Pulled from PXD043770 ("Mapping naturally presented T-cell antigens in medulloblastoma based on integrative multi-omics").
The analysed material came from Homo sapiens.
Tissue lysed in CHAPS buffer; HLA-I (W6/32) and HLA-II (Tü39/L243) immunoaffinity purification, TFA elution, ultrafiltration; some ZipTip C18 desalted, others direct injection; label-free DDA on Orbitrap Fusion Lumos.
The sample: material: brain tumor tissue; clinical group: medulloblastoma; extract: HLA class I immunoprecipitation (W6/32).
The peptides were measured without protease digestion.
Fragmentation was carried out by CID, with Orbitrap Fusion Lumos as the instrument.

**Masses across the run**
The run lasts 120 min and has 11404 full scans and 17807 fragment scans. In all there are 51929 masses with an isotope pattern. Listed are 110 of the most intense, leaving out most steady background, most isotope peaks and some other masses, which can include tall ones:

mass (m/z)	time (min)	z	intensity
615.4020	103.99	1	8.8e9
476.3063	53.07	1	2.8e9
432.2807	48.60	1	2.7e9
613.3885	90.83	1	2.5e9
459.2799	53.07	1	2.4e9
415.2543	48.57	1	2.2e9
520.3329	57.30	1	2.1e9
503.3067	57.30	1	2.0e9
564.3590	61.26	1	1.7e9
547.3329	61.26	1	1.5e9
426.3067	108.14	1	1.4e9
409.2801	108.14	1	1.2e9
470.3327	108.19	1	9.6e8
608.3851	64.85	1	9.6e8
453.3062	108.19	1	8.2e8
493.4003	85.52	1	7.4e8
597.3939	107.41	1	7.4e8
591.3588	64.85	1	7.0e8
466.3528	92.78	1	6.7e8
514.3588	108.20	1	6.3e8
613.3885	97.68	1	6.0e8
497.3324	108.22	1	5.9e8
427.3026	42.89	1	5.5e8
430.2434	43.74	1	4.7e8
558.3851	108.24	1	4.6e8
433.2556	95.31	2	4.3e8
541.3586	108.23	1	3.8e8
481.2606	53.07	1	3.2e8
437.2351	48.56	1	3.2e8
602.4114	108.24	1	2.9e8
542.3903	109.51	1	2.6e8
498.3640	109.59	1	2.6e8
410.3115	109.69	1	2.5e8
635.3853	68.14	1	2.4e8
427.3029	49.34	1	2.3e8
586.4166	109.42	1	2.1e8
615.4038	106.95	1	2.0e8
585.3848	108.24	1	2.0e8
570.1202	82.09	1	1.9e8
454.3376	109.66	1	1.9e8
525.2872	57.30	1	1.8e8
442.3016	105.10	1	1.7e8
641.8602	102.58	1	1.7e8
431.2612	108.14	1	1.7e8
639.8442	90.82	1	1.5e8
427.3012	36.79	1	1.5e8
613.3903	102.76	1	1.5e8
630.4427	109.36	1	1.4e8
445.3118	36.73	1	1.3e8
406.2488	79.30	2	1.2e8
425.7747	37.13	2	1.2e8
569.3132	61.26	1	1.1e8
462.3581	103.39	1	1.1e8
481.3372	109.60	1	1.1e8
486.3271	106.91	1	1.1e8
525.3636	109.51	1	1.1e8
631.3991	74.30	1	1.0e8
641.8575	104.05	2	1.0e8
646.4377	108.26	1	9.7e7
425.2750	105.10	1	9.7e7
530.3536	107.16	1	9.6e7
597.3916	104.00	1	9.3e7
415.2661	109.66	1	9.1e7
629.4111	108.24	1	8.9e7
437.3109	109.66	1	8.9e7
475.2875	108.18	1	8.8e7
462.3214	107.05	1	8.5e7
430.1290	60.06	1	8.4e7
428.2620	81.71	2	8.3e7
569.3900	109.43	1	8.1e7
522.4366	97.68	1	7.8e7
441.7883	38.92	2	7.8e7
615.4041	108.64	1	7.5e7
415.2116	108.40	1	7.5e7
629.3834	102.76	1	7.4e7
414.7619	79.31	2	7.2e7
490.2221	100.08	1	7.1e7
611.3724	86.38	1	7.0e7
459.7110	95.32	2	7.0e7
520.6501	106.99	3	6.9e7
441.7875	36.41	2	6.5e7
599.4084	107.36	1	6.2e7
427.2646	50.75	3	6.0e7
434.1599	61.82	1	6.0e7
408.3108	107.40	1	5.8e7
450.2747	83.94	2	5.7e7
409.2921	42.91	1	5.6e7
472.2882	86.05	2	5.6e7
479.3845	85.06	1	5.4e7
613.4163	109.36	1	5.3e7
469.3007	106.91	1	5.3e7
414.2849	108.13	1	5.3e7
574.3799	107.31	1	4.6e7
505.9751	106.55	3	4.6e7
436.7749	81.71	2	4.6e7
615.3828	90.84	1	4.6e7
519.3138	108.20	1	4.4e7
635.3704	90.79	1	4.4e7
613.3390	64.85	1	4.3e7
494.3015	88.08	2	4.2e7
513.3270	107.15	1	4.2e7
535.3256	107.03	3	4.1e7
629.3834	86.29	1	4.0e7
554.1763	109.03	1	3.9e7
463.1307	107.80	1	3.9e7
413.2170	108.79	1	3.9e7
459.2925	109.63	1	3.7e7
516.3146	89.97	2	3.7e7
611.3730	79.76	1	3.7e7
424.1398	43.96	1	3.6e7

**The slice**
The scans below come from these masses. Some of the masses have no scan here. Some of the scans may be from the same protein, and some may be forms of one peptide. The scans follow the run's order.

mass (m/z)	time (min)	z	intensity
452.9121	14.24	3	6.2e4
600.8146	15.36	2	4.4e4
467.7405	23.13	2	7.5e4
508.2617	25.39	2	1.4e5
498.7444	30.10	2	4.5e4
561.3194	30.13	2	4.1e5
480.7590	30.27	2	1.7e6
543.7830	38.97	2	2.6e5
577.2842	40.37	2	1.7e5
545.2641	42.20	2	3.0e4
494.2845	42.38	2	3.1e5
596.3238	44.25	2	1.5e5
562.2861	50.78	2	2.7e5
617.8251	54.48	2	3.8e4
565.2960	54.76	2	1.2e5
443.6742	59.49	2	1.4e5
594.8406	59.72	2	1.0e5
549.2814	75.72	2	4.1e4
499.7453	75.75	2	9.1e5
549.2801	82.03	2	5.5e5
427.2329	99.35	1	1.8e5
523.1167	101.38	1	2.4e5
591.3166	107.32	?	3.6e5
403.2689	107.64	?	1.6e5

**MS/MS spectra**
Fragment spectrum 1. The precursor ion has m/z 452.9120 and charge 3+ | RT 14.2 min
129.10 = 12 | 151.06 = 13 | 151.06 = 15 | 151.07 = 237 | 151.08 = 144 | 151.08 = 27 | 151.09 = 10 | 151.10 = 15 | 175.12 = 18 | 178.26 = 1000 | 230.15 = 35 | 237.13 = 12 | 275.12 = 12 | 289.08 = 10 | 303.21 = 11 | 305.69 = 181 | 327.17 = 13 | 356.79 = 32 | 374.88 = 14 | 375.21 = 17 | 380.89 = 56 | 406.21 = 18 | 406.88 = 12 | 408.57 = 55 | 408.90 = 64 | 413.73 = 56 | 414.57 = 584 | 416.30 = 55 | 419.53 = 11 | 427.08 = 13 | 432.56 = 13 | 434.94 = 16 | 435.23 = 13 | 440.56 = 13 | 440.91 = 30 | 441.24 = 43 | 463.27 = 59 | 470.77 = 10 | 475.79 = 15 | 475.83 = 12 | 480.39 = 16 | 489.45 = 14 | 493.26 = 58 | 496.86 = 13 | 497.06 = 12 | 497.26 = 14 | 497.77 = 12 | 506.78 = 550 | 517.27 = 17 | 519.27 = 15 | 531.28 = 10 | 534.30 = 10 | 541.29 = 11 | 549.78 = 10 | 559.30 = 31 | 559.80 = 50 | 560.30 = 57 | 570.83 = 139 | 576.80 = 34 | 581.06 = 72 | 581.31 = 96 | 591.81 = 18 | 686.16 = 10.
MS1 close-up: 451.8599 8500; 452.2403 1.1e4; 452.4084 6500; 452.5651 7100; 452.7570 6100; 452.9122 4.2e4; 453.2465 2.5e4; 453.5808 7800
Proposed peptide: DTKSVSEGHLKR, very high
Protein: Glial fibrillary acidic protein (GFAP, P14136)
Fragment ions:
y1	175.12
y2	303.21
y5(2+)	305.69
b3-18	327.17
y10(3+)	380.89
y7(2+)	413.73
y11(3+)	414.57
y3	416.30
y8(2+)	463.27
y9-18(2+)	497.77
y9(2+)	506.78
b5	531.28
y10(2+)	570.83
b11(2+)	591.81

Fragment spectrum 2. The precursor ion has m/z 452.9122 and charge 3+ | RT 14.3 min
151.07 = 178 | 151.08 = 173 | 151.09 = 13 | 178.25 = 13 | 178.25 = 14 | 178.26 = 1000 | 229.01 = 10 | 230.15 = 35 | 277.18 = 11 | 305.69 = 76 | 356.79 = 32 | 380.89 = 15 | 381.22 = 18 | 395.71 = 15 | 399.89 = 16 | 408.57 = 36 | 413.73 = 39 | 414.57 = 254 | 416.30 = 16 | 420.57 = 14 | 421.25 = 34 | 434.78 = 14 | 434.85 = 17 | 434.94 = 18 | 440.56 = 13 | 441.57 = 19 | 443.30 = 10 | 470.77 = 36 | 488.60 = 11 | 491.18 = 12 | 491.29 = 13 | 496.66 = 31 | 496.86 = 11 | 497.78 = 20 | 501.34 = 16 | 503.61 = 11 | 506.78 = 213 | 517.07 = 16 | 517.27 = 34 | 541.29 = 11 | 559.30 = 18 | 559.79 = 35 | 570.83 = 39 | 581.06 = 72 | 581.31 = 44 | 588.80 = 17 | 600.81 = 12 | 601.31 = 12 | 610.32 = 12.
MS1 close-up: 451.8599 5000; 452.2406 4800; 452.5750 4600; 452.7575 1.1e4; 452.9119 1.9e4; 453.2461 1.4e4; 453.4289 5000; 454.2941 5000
The same precursor as scan 1 and at about the same time. Shared peaks include that scan's y3, y5(2+), y7(2+), y9(2+), y10(2+), y10(3+) and y11(3+).
Proposed peptide: DTKSVSEGHLKR, high
Protein: Glial fibrillary acidic protein (GFAP, P14136)
Fragment ions:
y4(2+)	277.18
y5(2+)	305.69
y10(3+)	380.89
y10(3+) 13C	381.22
y7(2+)	413.73
y11(3+)	414.57
y3	416.30
y9-18(2+)	497.78
y9(2+)	506.78
y10(2+)	570.83

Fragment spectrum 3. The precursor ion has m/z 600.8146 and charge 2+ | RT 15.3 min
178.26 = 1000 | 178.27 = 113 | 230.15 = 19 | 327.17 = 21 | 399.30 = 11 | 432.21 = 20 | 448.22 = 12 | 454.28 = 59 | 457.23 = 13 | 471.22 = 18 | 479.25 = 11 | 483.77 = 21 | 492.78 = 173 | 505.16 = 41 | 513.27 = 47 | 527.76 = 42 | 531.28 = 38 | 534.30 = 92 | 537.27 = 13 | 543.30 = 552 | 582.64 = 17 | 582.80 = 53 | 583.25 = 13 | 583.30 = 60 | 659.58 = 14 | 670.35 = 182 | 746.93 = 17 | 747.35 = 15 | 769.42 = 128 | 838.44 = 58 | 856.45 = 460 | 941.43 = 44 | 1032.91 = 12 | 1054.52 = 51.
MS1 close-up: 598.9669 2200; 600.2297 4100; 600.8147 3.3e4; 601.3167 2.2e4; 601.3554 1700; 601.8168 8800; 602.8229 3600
Proposed peptide: DTKSVSEGHLK, very high
Protein: Glial fibrillary acidic protein (GFAP, P14136)
Fragment ions:
TK internal	230.15
b3-18	327.17
b4	432.21
y4	454.28
b9(2+)	471.22
y9-18(2+)	483.77
y9(2+)	492.78
b5-18	513.27
b10(2+)	527.76
b5	531.28
y10-18(2+)	534.30
y10(2+)	543.30
y6	670.35
b7	747.35
y7	769.42
y8-18	838.44
y8	856.45
b9	941.43
b10	1054.52

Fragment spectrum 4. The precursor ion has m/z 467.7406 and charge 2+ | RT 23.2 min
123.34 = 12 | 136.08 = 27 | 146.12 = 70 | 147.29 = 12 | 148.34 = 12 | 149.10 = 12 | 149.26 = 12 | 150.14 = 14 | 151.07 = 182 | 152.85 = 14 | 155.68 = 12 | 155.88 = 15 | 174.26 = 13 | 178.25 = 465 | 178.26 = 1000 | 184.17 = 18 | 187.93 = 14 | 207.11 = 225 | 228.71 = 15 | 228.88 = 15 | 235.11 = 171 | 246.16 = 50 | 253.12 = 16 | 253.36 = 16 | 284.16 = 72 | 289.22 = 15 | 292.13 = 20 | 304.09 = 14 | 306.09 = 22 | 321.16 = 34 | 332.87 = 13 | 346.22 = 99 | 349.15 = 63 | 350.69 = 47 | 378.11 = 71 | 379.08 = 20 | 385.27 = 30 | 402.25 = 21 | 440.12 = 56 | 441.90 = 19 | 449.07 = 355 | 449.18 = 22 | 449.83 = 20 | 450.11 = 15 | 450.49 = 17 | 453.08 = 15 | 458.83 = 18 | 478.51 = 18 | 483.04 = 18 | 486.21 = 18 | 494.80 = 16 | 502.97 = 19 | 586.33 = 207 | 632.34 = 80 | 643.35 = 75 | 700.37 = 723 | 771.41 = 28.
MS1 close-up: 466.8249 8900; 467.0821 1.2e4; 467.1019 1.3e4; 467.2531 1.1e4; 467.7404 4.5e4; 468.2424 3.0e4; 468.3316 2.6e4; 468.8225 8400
Proposed peptide: YAGGPSGVAR, very high
Protein: Docking protein 3 (DOK3, Q7L591)
Fragment ions:
Y immonium	136.08
a2	207.11
b2	235.11
y2	246.16
b3	292.13
a4	321.16
b4	349.15
y8(2+)	350.69
y4	402.25
y6	586.33
y7	643.35
y8	700.37
y9	771.41

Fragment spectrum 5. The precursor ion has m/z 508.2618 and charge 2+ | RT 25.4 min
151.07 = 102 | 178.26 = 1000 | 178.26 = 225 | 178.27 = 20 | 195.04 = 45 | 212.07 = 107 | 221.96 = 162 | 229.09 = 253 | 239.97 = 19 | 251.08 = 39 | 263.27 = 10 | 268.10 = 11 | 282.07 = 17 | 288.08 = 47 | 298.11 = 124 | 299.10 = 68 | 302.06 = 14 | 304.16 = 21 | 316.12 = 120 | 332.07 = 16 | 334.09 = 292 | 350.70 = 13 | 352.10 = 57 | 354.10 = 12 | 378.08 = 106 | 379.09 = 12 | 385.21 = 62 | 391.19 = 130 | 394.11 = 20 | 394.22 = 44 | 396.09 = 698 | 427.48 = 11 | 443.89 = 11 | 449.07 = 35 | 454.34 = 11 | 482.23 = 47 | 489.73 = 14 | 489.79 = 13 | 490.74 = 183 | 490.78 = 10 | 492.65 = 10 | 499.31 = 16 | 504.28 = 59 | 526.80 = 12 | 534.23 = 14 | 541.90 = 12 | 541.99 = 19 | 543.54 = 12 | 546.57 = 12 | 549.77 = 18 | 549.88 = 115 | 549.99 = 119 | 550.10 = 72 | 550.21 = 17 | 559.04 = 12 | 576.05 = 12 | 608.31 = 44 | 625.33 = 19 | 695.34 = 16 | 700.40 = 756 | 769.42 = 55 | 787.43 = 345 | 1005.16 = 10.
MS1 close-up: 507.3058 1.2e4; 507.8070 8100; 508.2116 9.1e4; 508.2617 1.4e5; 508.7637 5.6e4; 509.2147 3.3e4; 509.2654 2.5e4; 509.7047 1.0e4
Proposed peptide: NNSPVLSER, very high
Protein: Rho GTPase-activating protein 6 (ARHGAP6, O43182)
Fragment ions:
b2-17	212.07
b2	229.09
b3-18	298.11
b3-17	299.10
y2	304.16
b3	316.12
y6(2+)	350.70
y7-18(2+)	385.21
y3	391.19
y7(2+)	394.22
y4	504.28
b6-17	608.31
b6	625.33
b7-17	695.34
y6	700.40
y7-18	769.42
y7	787.43

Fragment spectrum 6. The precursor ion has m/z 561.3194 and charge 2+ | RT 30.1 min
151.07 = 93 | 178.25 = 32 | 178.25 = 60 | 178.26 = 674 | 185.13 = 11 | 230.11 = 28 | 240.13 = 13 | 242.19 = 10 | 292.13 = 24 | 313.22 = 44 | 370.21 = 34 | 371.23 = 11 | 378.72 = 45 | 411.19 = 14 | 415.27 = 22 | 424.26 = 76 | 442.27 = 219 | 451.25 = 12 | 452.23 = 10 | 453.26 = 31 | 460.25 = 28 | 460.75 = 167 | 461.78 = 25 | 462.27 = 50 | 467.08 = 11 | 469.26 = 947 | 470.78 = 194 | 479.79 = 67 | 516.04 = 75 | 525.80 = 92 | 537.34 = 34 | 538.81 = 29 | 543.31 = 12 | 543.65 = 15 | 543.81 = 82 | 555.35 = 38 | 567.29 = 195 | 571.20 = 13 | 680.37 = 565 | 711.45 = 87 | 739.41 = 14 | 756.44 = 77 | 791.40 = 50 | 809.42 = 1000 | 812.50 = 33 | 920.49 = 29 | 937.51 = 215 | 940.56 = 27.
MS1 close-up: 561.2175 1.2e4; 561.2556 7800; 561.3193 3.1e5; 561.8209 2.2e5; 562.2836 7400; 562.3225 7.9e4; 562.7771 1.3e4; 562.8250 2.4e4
Proposed peptide: ALKEIRTQY, very high
Protein: Glial fibrillary acidic protein (GFAP, P14136)
Fragment ions:
b2	185.13
TQ internal	230.11
LK internal	242.19
y2-18	292.13
b3	313.22
LKE internal	371.23
y3	411.19
b4-18	424.26
b4	442.27
y7-18(2+)	460.25
y7-17(2+)	460.75
b8-18(2+)	461.78
b8-17(2+)	462.27
y7(2+)	469.26
b8(2+)	470.78
y8(2+)	525.80
b5-18	537.34
b5	555.35
y4	567.29
y5	680.37
b6	711.45
y6-18	791.40
y6	809.42
b7	812.50
y7-17	920.49
y7	937.51
b8	940.56

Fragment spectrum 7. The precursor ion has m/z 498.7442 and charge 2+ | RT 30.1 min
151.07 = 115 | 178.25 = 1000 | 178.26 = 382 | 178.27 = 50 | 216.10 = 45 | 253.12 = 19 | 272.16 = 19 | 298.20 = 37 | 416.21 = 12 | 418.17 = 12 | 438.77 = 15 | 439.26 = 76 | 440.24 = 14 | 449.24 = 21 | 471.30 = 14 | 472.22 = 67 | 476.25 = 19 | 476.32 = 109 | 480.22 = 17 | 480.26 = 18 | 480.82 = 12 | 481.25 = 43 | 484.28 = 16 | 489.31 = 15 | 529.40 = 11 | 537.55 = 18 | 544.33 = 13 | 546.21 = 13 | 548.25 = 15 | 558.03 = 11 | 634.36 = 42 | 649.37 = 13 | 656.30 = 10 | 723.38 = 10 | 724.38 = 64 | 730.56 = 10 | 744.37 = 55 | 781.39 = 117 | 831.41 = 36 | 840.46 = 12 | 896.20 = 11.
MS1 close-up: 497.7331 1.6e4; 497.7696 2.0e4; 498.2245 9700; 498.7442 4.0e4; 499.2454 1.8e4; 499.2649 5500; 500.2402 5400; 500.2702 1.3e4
Proposed peptide: SQM(+15.99)GKPVSF, high
Protein: LHFPL tetraspan subfamily member 1 protein (LHFPL1, Q86WI0)
Fragment ions:
b2	216.10
y2	253.12
b8(2+)	416.21
y4	449.24
b5	548.25
y6	634.36
b7	744.37
y7	781.39
b8	831.41

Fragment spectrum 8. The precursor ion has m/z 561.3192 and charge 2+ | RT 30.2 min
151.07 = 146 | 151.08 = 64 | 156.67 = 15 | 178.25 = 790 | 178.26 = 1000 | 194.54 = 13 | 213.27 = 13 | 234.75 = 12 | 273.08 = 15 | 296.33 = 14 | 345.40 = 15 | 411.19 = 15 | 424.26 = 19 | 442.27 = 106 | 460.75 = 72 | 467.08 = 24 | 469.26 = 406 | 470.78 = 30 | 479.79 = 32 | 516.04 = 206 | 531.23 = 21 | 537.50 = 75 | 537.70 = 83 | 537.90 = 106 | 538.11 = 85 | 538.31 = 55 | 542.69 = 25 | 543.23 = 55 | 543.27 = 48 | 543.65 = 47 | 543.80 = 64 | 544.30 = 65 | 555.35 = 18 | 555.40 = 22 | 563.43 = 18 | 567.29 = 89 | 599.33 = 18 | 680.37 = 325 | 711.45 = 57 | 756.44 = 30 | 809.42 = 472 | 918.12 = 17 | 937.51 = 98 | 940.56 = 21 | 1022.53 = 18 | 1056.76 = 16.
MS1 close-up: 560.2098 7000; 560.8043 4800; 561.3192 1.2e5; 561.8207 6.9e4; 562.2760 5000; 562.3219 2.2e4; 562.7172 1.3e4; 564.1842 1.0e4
The same precursor as scan 6 and at about the same time. The peaks in common include that scan's b8, b8(2+), y3, y4, y5, y6, y7 and y7(2+).
Proposed peptide: ALKEIRTQY, very high
Protein: Glial fibrillary acidic protein (GFAP, P14136)
Fragment ions:
y3	411.19
b4-18	424.26
b4	442.27
y7-17(2+)	460.75
y7(2+)	469.26
b8(2+)	470.78
b5	555.35
y4	567.29
y5	680.37
b6	711.45
y6	809.42
y7	937.51
b8	940.56

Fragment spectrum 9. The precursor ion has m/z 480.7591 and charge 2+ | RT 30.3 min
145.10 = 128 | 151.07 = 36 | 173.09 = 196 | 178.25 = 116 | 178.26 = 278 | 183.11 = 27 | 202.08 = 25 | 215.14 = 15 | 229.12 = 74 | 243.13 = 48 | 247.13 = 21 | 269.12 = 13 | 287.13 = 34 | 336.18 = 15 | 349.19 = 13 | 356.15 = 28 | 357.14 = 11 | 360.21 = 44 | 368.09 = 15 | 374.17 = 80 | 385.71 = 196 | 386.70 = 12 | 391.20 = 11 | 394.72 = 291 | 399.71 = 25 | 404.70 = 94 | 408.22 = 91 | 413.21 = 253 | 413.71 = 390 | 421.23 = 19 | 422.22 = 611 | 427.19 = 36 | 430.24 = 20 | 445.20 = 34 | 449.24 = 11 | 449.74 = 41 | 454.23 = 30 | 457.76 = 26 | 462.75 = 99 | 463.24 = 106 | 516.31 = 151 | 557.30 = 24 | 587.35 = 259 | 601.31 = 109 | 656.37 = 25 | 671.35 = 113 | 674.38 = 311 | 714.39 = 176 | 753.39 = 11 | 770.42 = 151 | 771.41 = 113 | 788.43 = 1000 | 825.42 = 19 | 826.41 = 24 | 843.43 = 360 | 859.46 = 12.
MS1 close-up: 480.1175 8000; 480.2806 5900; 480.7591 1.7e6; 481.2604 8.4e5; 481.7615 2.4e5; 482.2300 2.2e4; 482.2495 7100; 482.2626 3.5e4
Proposed peptide: TANSARLEV, very high
Protein: Glial fibrillary acidic protein (GFAP, P14136)
Fragment ions:
a2	145.10
b2	173.09
NS internal	202.08
LE-28 internal	215.14
y2-18	229.12
LE internal	243.13
y2	247.13
b3-18	269.12
b3	287.13
b7-17(2+)	349.19
b4-18	356.15
b4-17	357.14
y3	360.21
b4	374.17
y7-18(2+)	385.71
y7(2+)	394.72
b8-18(2+)	413.21
b8-17(2+)	413.71
y8-18(2+)	421.23
b8(2+)	422.22
b5-18	427.19
y8(2+)	430.24
b5	445.20
y4	516.31
y5	587.35
b6	601.31
y6-18	656.37
y6	674.38
b7	714.39
y7-18	770.42
y7-17	771.41
y7	788.43
b8-18	825.42
b8-17	826.41
b8	843.43
y8	859.46

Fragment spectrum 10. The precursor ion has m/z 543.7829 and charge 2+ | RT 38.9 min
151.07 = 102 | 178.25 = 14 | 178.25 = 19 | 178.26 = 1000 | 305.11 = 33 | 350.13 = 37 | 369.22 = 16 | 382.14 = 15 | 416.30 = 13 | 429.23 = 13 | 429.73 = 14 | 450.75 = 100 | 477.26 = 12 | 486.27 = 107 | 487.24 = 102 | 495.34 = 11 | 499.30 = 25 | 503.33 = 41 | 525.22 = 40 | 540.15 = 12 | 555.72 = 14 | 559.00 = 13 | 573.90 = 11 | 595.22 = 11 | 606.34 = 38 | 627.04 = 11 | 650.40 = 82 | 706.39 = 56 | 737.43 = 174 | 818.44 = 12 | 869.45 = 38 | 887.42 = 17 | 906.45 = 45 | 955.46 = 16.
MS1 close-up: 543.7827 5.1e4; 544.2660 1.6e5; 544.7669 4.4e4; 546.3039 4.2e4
Proposed peptide: DAYSFSRKI, very high
Protein: Condensin complex subunit 1 (NCAPD2, Q15021)
Fragment ions:
b3	350.13
y6(2+)	369.22
y3	416.30
y7(2+)	450.75
y8-18(2+)	477.26
y8(2+)	486.27
y4	503.33
y5	650.40
y6	737.43
b8	955.46
Probably mixed in: AM(+15.99)YPIRSAY (2+), giving b3 382.14, y6 706.39, y7 869.45, b8 906.45

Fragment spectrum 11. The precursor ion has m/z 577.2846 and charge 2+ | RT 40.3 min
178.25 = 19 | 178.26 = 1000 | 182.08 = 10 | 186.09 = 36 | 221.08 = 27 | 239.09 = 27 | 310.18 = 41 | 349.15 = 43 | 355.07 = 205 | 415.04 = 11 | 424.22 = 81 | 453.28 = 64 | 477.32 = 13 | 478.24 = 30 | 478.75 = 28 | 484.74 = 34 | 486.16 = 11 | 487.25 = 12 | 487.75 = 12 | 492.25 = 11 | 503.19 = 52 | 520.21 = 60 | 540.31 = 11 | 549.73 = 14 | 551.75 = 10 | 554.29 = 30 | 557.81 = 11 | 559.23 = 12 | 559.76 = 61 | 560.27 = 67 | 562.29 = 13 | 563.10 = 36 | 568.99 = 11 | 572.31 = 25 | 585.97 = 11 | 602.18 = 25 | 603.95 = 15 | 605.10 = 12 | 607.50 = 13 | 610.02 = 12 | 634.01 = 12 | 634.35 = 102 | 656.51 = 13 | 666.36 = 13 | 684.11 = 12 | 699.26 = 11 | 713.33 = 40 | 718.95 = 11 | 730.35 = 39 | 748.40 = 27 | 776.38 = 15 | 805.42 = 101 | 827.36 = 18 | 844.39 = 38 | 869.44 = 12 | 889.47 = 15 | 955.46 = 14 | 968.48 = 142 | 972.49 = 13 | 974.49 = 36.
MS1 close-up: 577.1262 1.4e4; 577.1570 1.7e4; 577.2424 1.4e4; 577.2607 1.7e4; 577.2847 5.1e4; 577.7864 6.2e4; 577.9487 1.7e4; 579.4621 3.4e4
Proposed peptide: GQYGNPLNKY, very high
Protein: Disintegrin and metalloproteinase domain-containing protein 10 (ADAM10, O14672)
Fragment ions:
y1	182.08
b2	186.09
y2	310.18
b3	349.15
y3	424.22
PLNK internal	453.28
b9-17(2+)	478.24
y8(2+)	484.74
b5-17	503.19
b5	520.21
y5	634.35
b7-17	713.33
b7	730.35
y6	748.40
y7	805.42
b8-17	827.36
b8	844.39
b9-17	955.46
y8	968.48
b9	972.49

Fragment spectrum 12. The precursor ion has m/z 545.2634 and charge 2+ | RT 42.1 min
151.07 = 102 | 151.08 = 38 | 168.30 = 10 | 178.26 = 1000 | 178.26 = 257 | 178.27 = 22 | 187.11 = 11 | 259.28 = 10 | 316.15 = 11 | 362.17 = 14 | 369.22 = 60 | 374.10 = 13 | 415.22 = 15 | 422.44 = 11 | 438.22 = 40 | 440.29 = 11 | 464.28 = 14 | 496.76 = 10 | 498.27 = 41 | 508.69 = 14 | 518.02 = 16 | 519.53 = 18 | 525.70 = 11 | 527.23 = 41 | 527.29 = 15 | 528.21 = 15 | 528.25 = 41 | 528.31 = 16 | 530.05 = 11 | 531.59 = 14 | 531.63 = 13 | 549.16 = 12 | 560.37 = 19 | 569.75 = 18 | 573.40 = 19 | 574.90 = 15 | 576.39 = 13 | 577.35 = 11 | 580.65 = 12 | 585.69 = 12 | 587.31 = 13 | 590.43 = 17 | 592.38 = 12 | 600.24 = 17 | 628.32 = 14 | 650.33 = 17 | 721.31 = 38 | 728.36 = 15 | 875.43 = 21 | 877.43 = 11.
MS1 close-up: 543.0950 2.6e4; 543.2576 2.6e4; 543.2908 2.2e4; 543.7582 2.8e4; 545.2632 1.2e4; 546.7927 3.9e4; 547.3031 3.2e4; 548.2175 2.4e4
Proposed peptide: DVFTEEPPR, high
Protein: D-3-phosphoglycerate dehydrogenase (PHGDH, O43175)
Fragment ions:
a2	187.11
b3	362.17
y3	369.22
y7(2+)	438.22
y4	498.27
b6	721.31
y6	728.36
y7	875.43

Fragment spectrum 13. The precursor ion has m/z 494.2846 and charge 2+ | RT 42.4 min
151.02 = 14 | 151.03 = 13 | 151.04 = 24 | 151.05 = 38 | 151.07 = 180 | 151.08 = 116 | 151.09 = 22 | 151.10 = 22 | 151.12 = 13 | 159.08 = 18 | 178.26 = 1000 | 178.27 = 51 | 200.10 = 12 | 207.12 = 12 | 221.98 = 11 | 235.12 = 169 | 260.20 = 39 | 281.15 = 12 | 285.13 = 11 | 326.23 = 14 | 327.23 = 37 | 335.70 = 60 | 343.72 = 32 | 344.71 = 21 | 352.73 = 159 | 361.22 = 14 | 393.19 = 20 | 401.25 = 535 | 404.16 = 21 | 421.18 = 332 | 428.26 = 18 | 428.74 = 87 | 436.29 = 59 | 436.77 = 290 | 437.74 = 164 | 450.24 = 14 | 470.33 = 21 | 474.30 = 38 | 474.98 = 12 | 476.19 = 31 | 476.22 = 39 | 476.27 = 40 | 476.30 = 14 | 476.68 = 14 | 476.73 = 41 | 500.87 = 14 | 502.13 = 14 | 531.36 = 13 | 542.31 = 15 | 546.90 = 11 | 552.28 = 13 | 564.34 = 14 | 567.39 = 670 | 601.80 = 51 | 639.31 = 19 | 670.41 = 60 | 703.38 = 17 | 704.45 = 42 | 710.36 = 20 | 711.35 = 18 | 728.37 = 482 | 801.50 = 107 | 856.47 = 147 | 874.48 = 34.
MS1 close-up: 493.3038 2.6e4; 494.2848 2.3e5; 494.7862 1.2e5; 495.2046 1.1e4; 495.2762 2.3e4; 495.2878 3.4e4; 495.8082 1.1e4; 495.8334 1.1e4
Proposed peptide: DAPHPPLKI, very high
Protein: Ornithine decarboxylase antizyme 1 (OAZ1, P54368)
Fragment ions:
a2	159.08
PH-28 internal	207.12
PH internal	235.12
y2	260.20
y6(2+)	352.73
a4	393.19
y7(2+)	401.25
b4	421.18
y8-17(2+)	428.26
b8(2+)	428.74
PPLK internal	436.29
y8(2+)	436.77
y4	470.33
PHPPL internal	542.31
y5	567.39
PHPPLK internal	670.41
y6	704.45
b7-18	710.36
b7	728.37
y7	801.50
b8	856.47

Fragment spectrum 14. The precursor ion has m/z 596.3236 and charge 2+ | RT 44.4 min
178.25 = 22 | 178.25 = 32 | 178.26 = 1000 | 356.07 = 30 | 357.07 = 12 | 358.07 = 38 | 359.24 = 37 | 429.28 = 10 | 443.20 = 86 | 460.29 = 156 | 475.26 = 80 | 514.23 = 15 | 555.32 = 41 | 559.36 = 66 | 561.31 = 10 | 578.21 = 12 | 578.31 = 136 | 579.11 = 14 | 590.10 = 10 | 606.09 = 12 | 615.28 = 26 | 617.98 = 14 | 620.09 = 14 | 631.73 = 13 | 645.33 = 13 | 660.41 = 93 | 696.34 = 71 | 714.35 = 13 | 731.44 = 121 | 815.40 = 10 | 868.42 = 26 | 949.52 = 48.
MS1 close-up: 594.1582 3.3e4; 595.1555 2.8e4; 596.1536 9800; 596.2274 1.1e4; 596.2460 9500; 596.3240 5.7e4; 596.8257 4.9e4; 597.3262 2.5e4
Proposed peptide: EIAM(+15.99)ATVTALR, very high
Protein: Fructose-bisphosphate aldolase A (ALDOA, P04075) (or a close relative)
Fragment ions:
y3	359.24
b4-18	443.20
y4	460.29
y9(2+)	475.26
b5-18	514.23
y5	559.36
b6-18	615.28
y6	660.41
b7-18	714.35
y7	731.44
b8-18	815.40
y9	949.52

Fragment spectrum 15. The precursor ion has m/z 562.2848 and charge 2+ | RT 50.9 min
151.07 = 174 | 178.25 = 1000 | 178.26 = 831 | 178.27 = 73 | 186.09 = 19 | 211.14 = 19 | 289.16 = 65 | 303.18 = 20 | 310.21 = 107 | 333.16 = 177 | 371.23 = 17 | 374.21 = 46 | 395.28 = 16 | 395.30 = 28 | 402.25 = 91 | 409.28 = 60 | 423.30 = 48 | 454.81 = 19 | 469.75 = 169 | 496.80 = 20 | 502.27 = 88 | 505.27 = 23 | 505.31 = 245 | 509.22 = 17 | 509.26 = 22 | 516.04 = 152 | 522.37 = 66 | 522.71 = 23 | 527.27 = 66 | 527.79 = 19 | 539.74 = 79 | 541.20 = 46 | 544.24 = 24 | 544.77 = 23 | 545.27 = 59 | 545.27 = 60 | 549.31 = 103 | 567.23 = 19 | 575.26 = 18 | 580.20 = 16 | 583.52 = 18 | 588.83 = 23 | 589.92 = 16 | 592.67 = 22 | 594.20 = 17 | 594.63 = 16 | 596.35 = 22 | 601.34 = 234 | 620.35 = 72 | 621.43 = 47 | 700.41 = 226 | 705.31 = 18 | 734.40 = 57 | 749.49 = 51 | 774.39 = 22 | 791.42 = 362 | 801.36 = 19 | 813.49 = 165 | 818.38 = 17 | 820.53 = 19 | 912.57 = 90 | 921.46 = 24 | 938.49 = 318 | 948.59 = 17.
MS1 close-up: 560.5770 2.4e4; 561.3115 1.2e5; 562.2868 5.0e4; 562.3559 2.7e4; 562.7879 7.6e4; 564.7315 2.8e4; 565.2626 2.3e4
Proposed peptide: NAFGNAFLNR, very high
Protein: EH domain-containing protein 3 (EHD3, Q9NZN3) (or a close relative)
Fragment ions:
b2	186.09
y2	289.16
b3	333.16
y3	402.25
y8(2+)	469.75
y9(2+)	505.27
y4	549.31
b6	575.26
y5	620.35
b7-17	705.31
y6	734.40
y7-17	774.39
y7	791.42
b8-17	818.38
y8-17	921.46
y8	938.49
Probably mixed in: IPVLVVQAQR (2+), giving b2 211.14, y2 303.18, b3 310.21, y3 374.21, b4 423.30, y4 502.27, b5 522.37, y5 601.34, b6 621.43, y6 700.41, b7 749.49, y7 813.49, b8 820.53, y8 912.57, b9 948.59

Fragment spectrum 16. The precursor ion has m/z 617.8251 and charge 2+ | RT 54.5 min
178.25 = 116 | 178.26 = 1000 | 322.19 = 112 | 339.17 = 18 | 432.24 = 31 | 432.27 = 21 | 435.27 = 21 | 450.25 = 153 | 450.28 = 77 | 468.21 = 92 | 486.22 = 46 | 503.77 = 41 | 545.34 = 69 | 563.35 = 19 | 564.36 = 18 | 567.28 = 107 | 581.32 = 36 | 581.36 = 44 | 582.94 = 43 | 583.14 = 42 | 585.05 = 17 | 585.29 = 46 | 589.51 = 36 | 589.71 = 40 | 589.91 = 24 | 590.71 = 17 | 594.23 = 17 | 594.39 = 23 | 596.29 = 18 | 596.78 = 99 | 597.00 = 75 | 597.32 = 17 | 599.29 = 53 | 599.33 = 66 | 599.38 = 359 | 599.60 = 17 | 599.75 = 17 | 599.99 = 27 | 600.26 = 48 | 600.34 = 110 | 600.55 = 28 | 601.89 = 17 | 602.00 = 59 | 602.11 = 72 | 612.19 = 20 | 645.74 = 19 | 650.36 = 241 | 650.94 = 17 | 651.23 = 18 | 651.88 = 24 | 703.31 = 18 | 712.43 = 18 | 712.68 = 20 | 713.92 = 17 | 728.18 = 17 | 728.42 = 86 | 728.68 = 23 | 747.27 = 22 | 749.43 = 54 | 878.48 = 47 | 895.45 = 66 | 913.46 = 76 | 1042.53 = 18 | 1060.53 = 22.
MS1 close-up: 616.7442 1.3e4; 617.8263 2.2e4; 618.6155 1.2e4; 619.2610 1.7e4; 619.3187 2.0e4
Proposed peptide: EVQEVSQLFR, very high
Protein: Protein RD3 (RD3, Q7Z3Z2)
Fragment ions:
y2	322.19
b3-18	339.17
y3	435.27
b4-18	468.21
b4	486.22
y8(2+)	503.77
b5-18	567.28
b5	585.29
y5	650.36
y6	749.43
y7	878.48
b8-18	895.45
b8	913.46
b9-18	1042.53
b9	1060.53

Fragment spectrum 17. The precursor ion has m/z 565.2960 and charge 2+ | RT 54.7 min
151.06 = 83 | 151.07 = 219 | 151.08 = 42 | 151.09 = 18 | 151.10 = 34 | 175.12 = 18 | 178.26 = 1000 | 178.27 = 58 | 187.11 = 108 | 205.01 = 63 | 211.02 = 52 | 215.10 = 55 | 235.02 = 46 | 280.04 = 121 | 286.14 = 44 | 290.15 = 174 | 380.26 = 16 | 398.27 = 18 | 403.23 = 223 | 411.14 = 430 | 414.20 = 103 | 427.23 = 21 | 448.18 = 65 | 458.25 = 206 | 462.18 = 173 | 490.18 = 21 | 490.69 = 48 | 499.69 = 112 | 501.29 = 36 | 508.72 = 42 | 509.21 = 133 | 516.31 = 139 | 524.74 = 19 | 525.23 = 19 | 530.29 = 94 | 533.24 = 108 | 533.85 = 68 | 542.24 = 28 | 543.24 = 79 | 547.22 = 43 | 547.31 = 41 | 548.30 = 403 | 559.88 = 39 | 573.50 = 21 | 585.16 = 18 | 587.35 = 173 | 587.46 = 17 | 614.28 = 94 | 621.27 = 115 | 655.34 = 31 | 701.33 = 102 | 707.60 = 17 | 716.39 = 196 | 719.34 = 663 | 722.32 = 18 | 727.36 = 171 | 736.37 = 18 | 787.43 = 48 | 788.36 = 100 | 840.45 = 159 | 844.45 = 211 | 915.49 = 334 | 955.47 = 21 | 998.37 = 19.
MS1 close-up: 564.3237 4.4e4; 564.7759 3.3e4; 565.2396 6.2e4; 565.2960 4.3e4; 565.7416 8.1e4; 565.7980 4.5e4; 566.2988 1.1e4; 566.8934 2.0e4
Proposed peptide: DVAGAEALLDR, very high
Protein: Spectrin alpha chain, non-erythrocytic 1 (SPTAN1, Q13813)
Fragment ions:
y1	175.12
a2	187.11
b2	215.10
b3	286.14
y2	290.15
y3	403.23
b5	414.20
y9(2+)	458.25
y4	516.31
b6-18	525.23
b6	543.24
y5	587.35
b7	614.28
y6	716.39
b8	727.36
y7	787.43
b9	840.45
y8	844.45
y9	915.49
b10	955.47

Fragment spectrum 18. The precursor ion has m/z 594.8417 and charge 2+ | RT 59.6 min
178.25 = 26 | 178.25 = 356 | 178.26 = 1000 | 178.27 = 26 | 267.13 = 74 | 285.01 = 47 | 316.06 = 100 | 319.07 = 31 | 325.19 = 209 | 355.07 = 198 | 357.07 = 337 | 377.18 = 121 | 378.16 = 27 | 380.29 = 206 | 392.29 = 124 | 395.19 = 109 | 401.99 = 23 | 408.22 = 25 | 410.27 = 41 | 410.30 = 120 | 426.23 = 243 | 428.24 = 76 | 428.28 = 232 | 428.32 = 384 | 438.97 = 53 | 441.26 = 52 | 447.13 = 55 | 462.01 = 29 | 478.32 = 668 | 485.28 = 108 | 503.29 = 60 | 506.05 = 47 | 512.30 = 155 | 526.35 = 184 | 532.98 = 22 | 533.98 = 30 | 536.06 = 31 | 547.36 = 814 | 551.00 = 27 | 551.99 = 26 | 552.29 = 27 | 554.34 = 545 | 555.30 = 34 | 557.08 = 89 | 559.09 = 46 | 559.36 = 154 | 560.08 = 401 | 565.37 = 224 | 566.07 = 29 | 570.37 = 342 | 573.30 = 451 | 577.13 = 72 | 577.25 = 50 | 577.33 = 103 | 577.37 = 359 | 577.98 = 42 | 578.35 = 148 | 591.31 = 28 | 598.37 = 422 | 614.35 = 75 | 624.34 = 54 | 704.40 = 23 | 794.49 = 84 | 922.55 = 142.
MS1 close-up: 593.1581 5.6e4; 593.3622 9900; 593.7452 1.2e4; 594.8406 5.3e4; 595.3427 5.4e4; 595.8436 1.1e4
Proposed peptide: NRITIPVQTF, very high
Protein: Glial fibrillary acidic protein (GFAP, P14136)
Fragment ions:
y2	267.13
y3-18	377.18
y3-17	378.16
y3	395.19
b4	485.28
b9-18(2+)	503.29
b9(2+)	512.30
a5	570.37
y5-18	573.30
y5	591.31
b5	598.37
y6	704.40
b7	794.49
b8	922.55

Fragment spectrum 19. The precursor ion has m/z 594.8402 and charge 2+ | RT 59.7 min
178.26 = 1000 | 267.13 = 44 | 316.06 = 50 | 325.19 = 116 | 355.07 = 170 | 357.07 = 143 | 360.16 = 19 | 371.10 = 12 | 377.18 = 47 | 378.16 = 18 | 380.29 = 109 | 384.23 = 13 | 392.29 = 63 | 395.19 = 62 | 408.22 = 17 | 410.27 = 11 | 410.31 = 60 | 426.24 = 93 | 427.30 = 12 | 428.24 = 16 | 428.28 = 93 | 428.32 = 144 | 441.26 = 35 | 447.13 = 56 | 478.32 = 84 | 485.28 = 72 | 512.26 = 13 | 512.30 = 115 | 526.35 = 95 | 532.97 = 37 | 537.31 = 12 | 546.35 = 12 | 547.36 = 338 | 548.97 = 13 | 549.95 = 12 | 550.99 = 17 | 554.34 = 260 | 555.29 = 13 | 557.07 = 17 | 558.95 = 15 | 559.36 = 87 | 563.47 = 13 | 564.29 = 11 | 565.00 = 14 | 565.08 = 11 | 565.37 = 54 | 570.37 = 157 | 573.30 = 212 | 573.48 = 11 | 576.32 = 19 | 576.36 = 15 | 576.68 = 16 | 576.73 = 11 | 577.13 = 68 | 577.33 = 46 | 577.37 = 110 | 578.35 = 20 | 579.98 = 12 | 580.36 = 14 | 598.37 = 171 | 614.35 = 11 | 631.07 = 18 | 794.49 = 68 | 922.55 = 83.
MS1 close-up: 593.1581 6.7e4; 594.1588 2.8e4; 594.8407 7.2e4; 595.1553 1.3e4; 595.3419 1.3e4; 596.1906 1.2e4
Same precursor as scan 18 and at about the same time. Recurring here: that scan's b4, b5, b7, b8, b9(2+), y2 and y3.
Proposed peptide: NRITIPVQTF, very high
Protein: Glial fibrillary acidic protein (GFAP, P14136)
Fragment ions:
y2	267.13
y3-18	377.18
y3-17	378.16
b3	384.23
y3	395.19
b4	485.28
b9(2+)	512.30
a5	570.37
y5-18	573.30
b5-18	580.36
b5	598.37
b7	794.49
b8	922.55

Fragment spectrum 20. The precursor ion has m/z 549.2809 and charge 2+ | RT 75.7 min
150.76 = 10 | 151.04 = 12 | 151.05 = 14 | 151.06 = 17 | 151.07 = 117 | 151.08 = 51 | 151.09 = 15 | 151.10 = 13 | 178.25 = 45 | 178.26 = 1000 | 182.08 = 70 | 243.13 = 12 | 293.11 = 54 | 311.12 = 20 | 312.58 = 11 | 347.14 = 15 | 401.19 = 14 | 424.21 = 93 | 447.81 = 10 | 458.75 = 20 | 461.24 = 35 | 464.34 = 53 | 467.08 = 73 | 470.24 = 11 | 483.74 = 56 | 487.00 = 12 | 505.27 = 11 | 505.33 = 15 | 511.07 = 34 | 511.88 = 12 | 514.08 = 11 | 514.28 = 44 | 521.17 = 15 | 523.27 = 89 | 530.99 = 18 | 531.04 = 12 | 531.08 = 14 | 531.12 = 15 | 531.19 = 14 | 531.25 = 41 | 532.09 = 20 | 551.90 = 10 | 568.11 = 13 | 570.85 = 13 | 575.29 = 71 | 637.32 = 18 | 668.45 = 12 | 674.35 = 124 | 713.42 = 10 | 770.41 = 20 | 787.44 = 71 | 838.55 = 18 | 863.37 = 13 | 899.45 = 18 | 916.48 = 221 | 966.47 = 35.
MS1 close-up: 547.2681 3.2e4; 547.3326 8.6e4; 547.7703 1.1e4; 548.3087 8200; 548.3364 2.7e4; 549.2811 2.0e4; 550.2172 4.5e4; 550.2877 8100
Proposed peptide: SM(+15.99)ILNVLEY, very high
Protein: Proteasome inhibitor PI31 subunit (PSMF1, Q92530)
Fragment ions:
y1	182.08
y2-18	293.11
y2	311.12
y3	424.21
b4	461.24
y4-18	505.27
y4	523.27
b5	575.29
y5	637.32
b6	674.35
b7-17	770.41
b7	787.44
b8-17	899.45
b8	916.48

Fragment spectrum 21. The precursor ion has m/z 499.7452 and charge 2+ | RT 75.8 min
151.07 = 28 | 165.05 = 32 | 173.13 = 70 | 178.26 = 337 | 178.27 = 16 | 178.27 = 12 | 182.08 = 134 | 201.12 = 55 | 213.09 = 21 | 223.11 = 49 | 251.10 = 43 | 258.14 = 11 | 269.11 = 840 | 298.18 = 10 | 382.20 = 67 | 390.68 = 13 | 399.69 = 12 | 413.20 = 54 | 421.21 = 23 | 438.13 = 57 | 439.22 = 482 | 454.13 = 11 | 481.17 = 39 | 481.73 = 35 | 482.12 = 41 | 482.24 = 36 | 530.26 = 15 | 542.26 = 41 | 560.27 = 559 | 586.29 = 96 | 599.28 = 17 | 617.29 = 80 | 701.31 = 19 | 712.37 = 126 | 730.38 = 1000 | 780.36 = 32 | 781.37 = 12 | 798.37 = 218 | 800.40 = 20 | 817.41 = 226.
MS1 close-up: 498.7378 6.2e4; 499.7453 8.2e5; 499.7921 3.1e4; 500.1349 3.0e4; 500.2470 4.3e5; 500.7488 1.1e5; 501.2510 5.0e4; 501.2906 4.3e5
Proposed peptide: SLPDFGISY, very high
Protein: Fermitin family homolog 3 (FERMT3, Q86UX7)
Fragment ions:
a2	173.13
y1	182.08
b2	201.12
PD internal	213.09
y2-18	251.10
GIS internal	258.14
y2	269.11
b3	298.18
y3	382.20
b4	413.20
y4-18	421.21
y4	439.22
PDFGI internal	530.26
b5-18	542.26
b5	560.27
y5	586.29
b6-18	599.28
b6	617.29
y6	701.31
b7-18	712.37
b7	730.38
y7-18	780.36
y7	798.37
b8	817.41

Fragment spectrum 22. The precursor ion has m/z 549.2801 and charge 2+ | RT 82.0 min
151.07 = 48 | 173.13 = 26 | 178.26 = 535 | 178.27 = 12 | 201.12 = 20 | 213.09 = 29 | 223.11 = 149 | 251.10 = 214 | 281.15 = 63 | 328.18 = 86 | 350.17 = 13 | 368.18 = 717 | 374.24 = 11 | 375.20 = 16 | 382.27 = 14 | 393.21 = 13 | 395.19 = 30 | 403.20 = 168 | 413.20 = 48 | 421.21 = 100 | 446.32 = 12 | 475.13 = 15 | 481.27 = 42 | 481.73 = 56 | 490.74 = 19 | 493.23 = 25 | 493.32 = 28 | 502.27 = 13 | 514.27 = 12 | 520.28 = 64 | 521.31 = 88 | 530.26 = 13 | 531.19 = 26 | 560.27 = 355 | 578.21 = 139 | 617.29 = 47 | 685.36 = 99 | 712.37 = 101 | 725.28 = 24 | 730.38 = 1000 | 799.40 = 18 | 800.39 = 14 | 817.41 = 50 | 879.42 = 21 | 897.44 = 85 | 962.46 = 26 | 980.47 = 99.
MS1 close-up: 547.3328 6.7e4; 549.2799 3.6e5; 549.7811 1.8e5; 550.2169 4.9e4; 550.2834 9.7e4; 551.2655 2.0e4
Compared with scan 21, the neutral mass is about 99.07 Da heavier. Recurring here: that scan's b2, b4, b5, b6, b7 and b8. Moved by the same mass: scan 21's y1 to 281.15 (y2 here), y2 to 368.18 (y3 here), y3 to 481.27 (y4 here), y5 to 685.36 (y6 here), y7 to 897.44 (y8 here).
Proposed peptide: SLPDFGISYV, very high
Protein: Fermitin family homolog 3 (FERMT3, Q86UX7)
Fragment ions:
a2	173.13
b2	201.12
PD internal	213.09
SY-28 internal	223.11
SY internal	251.10
y2	281.15
y3-18	350.17
y3	368.18
b4-18	395.19
b4	413.20
GISY internal	421.21
y4	481.27
y5-18	520.28
PDFGI internal	530.26
b5	560.27
b6	617.29
y6	685.36
b7-18	712.37
b7	730.38
b8-18	799.40
b8	817.41
y8-18	879.42
y8	897.44
b9-18	962.46
b9	980.47

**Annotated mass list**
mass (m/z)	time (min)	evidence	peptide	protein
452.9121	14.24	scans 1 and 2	DTKSVSEGHLKR	GFAP
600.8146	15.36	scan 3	DTKSVSEGHLK	GFAP
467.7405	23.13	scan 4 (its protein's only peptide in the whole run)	YAGGPSGVAR	DOK3 (rests on one peptide)
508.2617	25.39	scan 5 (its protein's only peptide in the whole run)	NNSPVLSER	ARHGAP6 (rests on one peptide)
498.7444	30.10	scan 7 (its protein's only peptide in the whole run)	SQM(+15.99)GKPVSF	LHFPL1 (rests on one peptide)
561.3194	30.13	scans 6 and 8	ALKEIRTQY	GFAP
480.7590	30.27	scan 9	TANSARLEV	GFAP
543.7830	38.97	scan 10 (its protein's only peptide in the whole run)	DAYSFSRKI	NCAPD2 (rests on one peptide)
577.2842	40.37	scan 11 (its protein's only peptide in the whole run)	GQYGNPLNKY	ADAM10 (rests on one peptide)
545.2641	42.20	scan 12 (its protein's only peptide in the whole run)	DVFTEEPPR	PHGDH (rests on one peptide)
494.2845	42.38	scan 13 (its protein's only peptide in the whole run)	DAPHPPLKI	OAZ1 (rests on one peptide)
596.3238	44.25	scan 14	EIAM(+15.99)ATVTALR	ALDOA (or a close relative)
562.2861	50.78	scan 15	NAFGNAFLNR	EHD3 (or a close relative)
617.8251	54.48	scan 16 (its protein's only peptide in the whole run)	EVQEVSQLFR	RD3 (rests on one peptide)
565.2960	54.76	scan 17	DVAGAEALLDR	SPTAN1
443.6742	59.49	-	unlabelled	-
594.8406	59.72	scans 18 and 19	NRITIPVQTF	GFAP
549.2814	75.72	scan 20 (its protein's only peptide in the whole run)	SM(+15.99)ILNVLEY	PSMF1 (rests on one peptide)
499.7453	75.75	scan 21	SLPDFGISY	FERMT3
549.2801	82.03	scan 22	SLPDFGISYV	FERMT3
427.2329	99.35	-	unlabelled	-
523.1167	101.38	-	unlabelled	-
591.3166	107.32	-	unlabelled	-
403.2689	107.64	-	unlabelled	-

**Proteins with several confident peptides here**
- Scans 1, 2, 3, 6, 8, 9, 18 and 19: 5 peptides of Glial fibrillary acidic protein (GFAP, P14136). These scans cover residues 131-139, 234-242, 375-384 and 395-406 of its 432 residues.
- Scans 21 and 22: 2 peptides of Fermitin family homolog 3 (FERMT3, Q86UX7). These scans cover residues 549-558 of its 667 residues.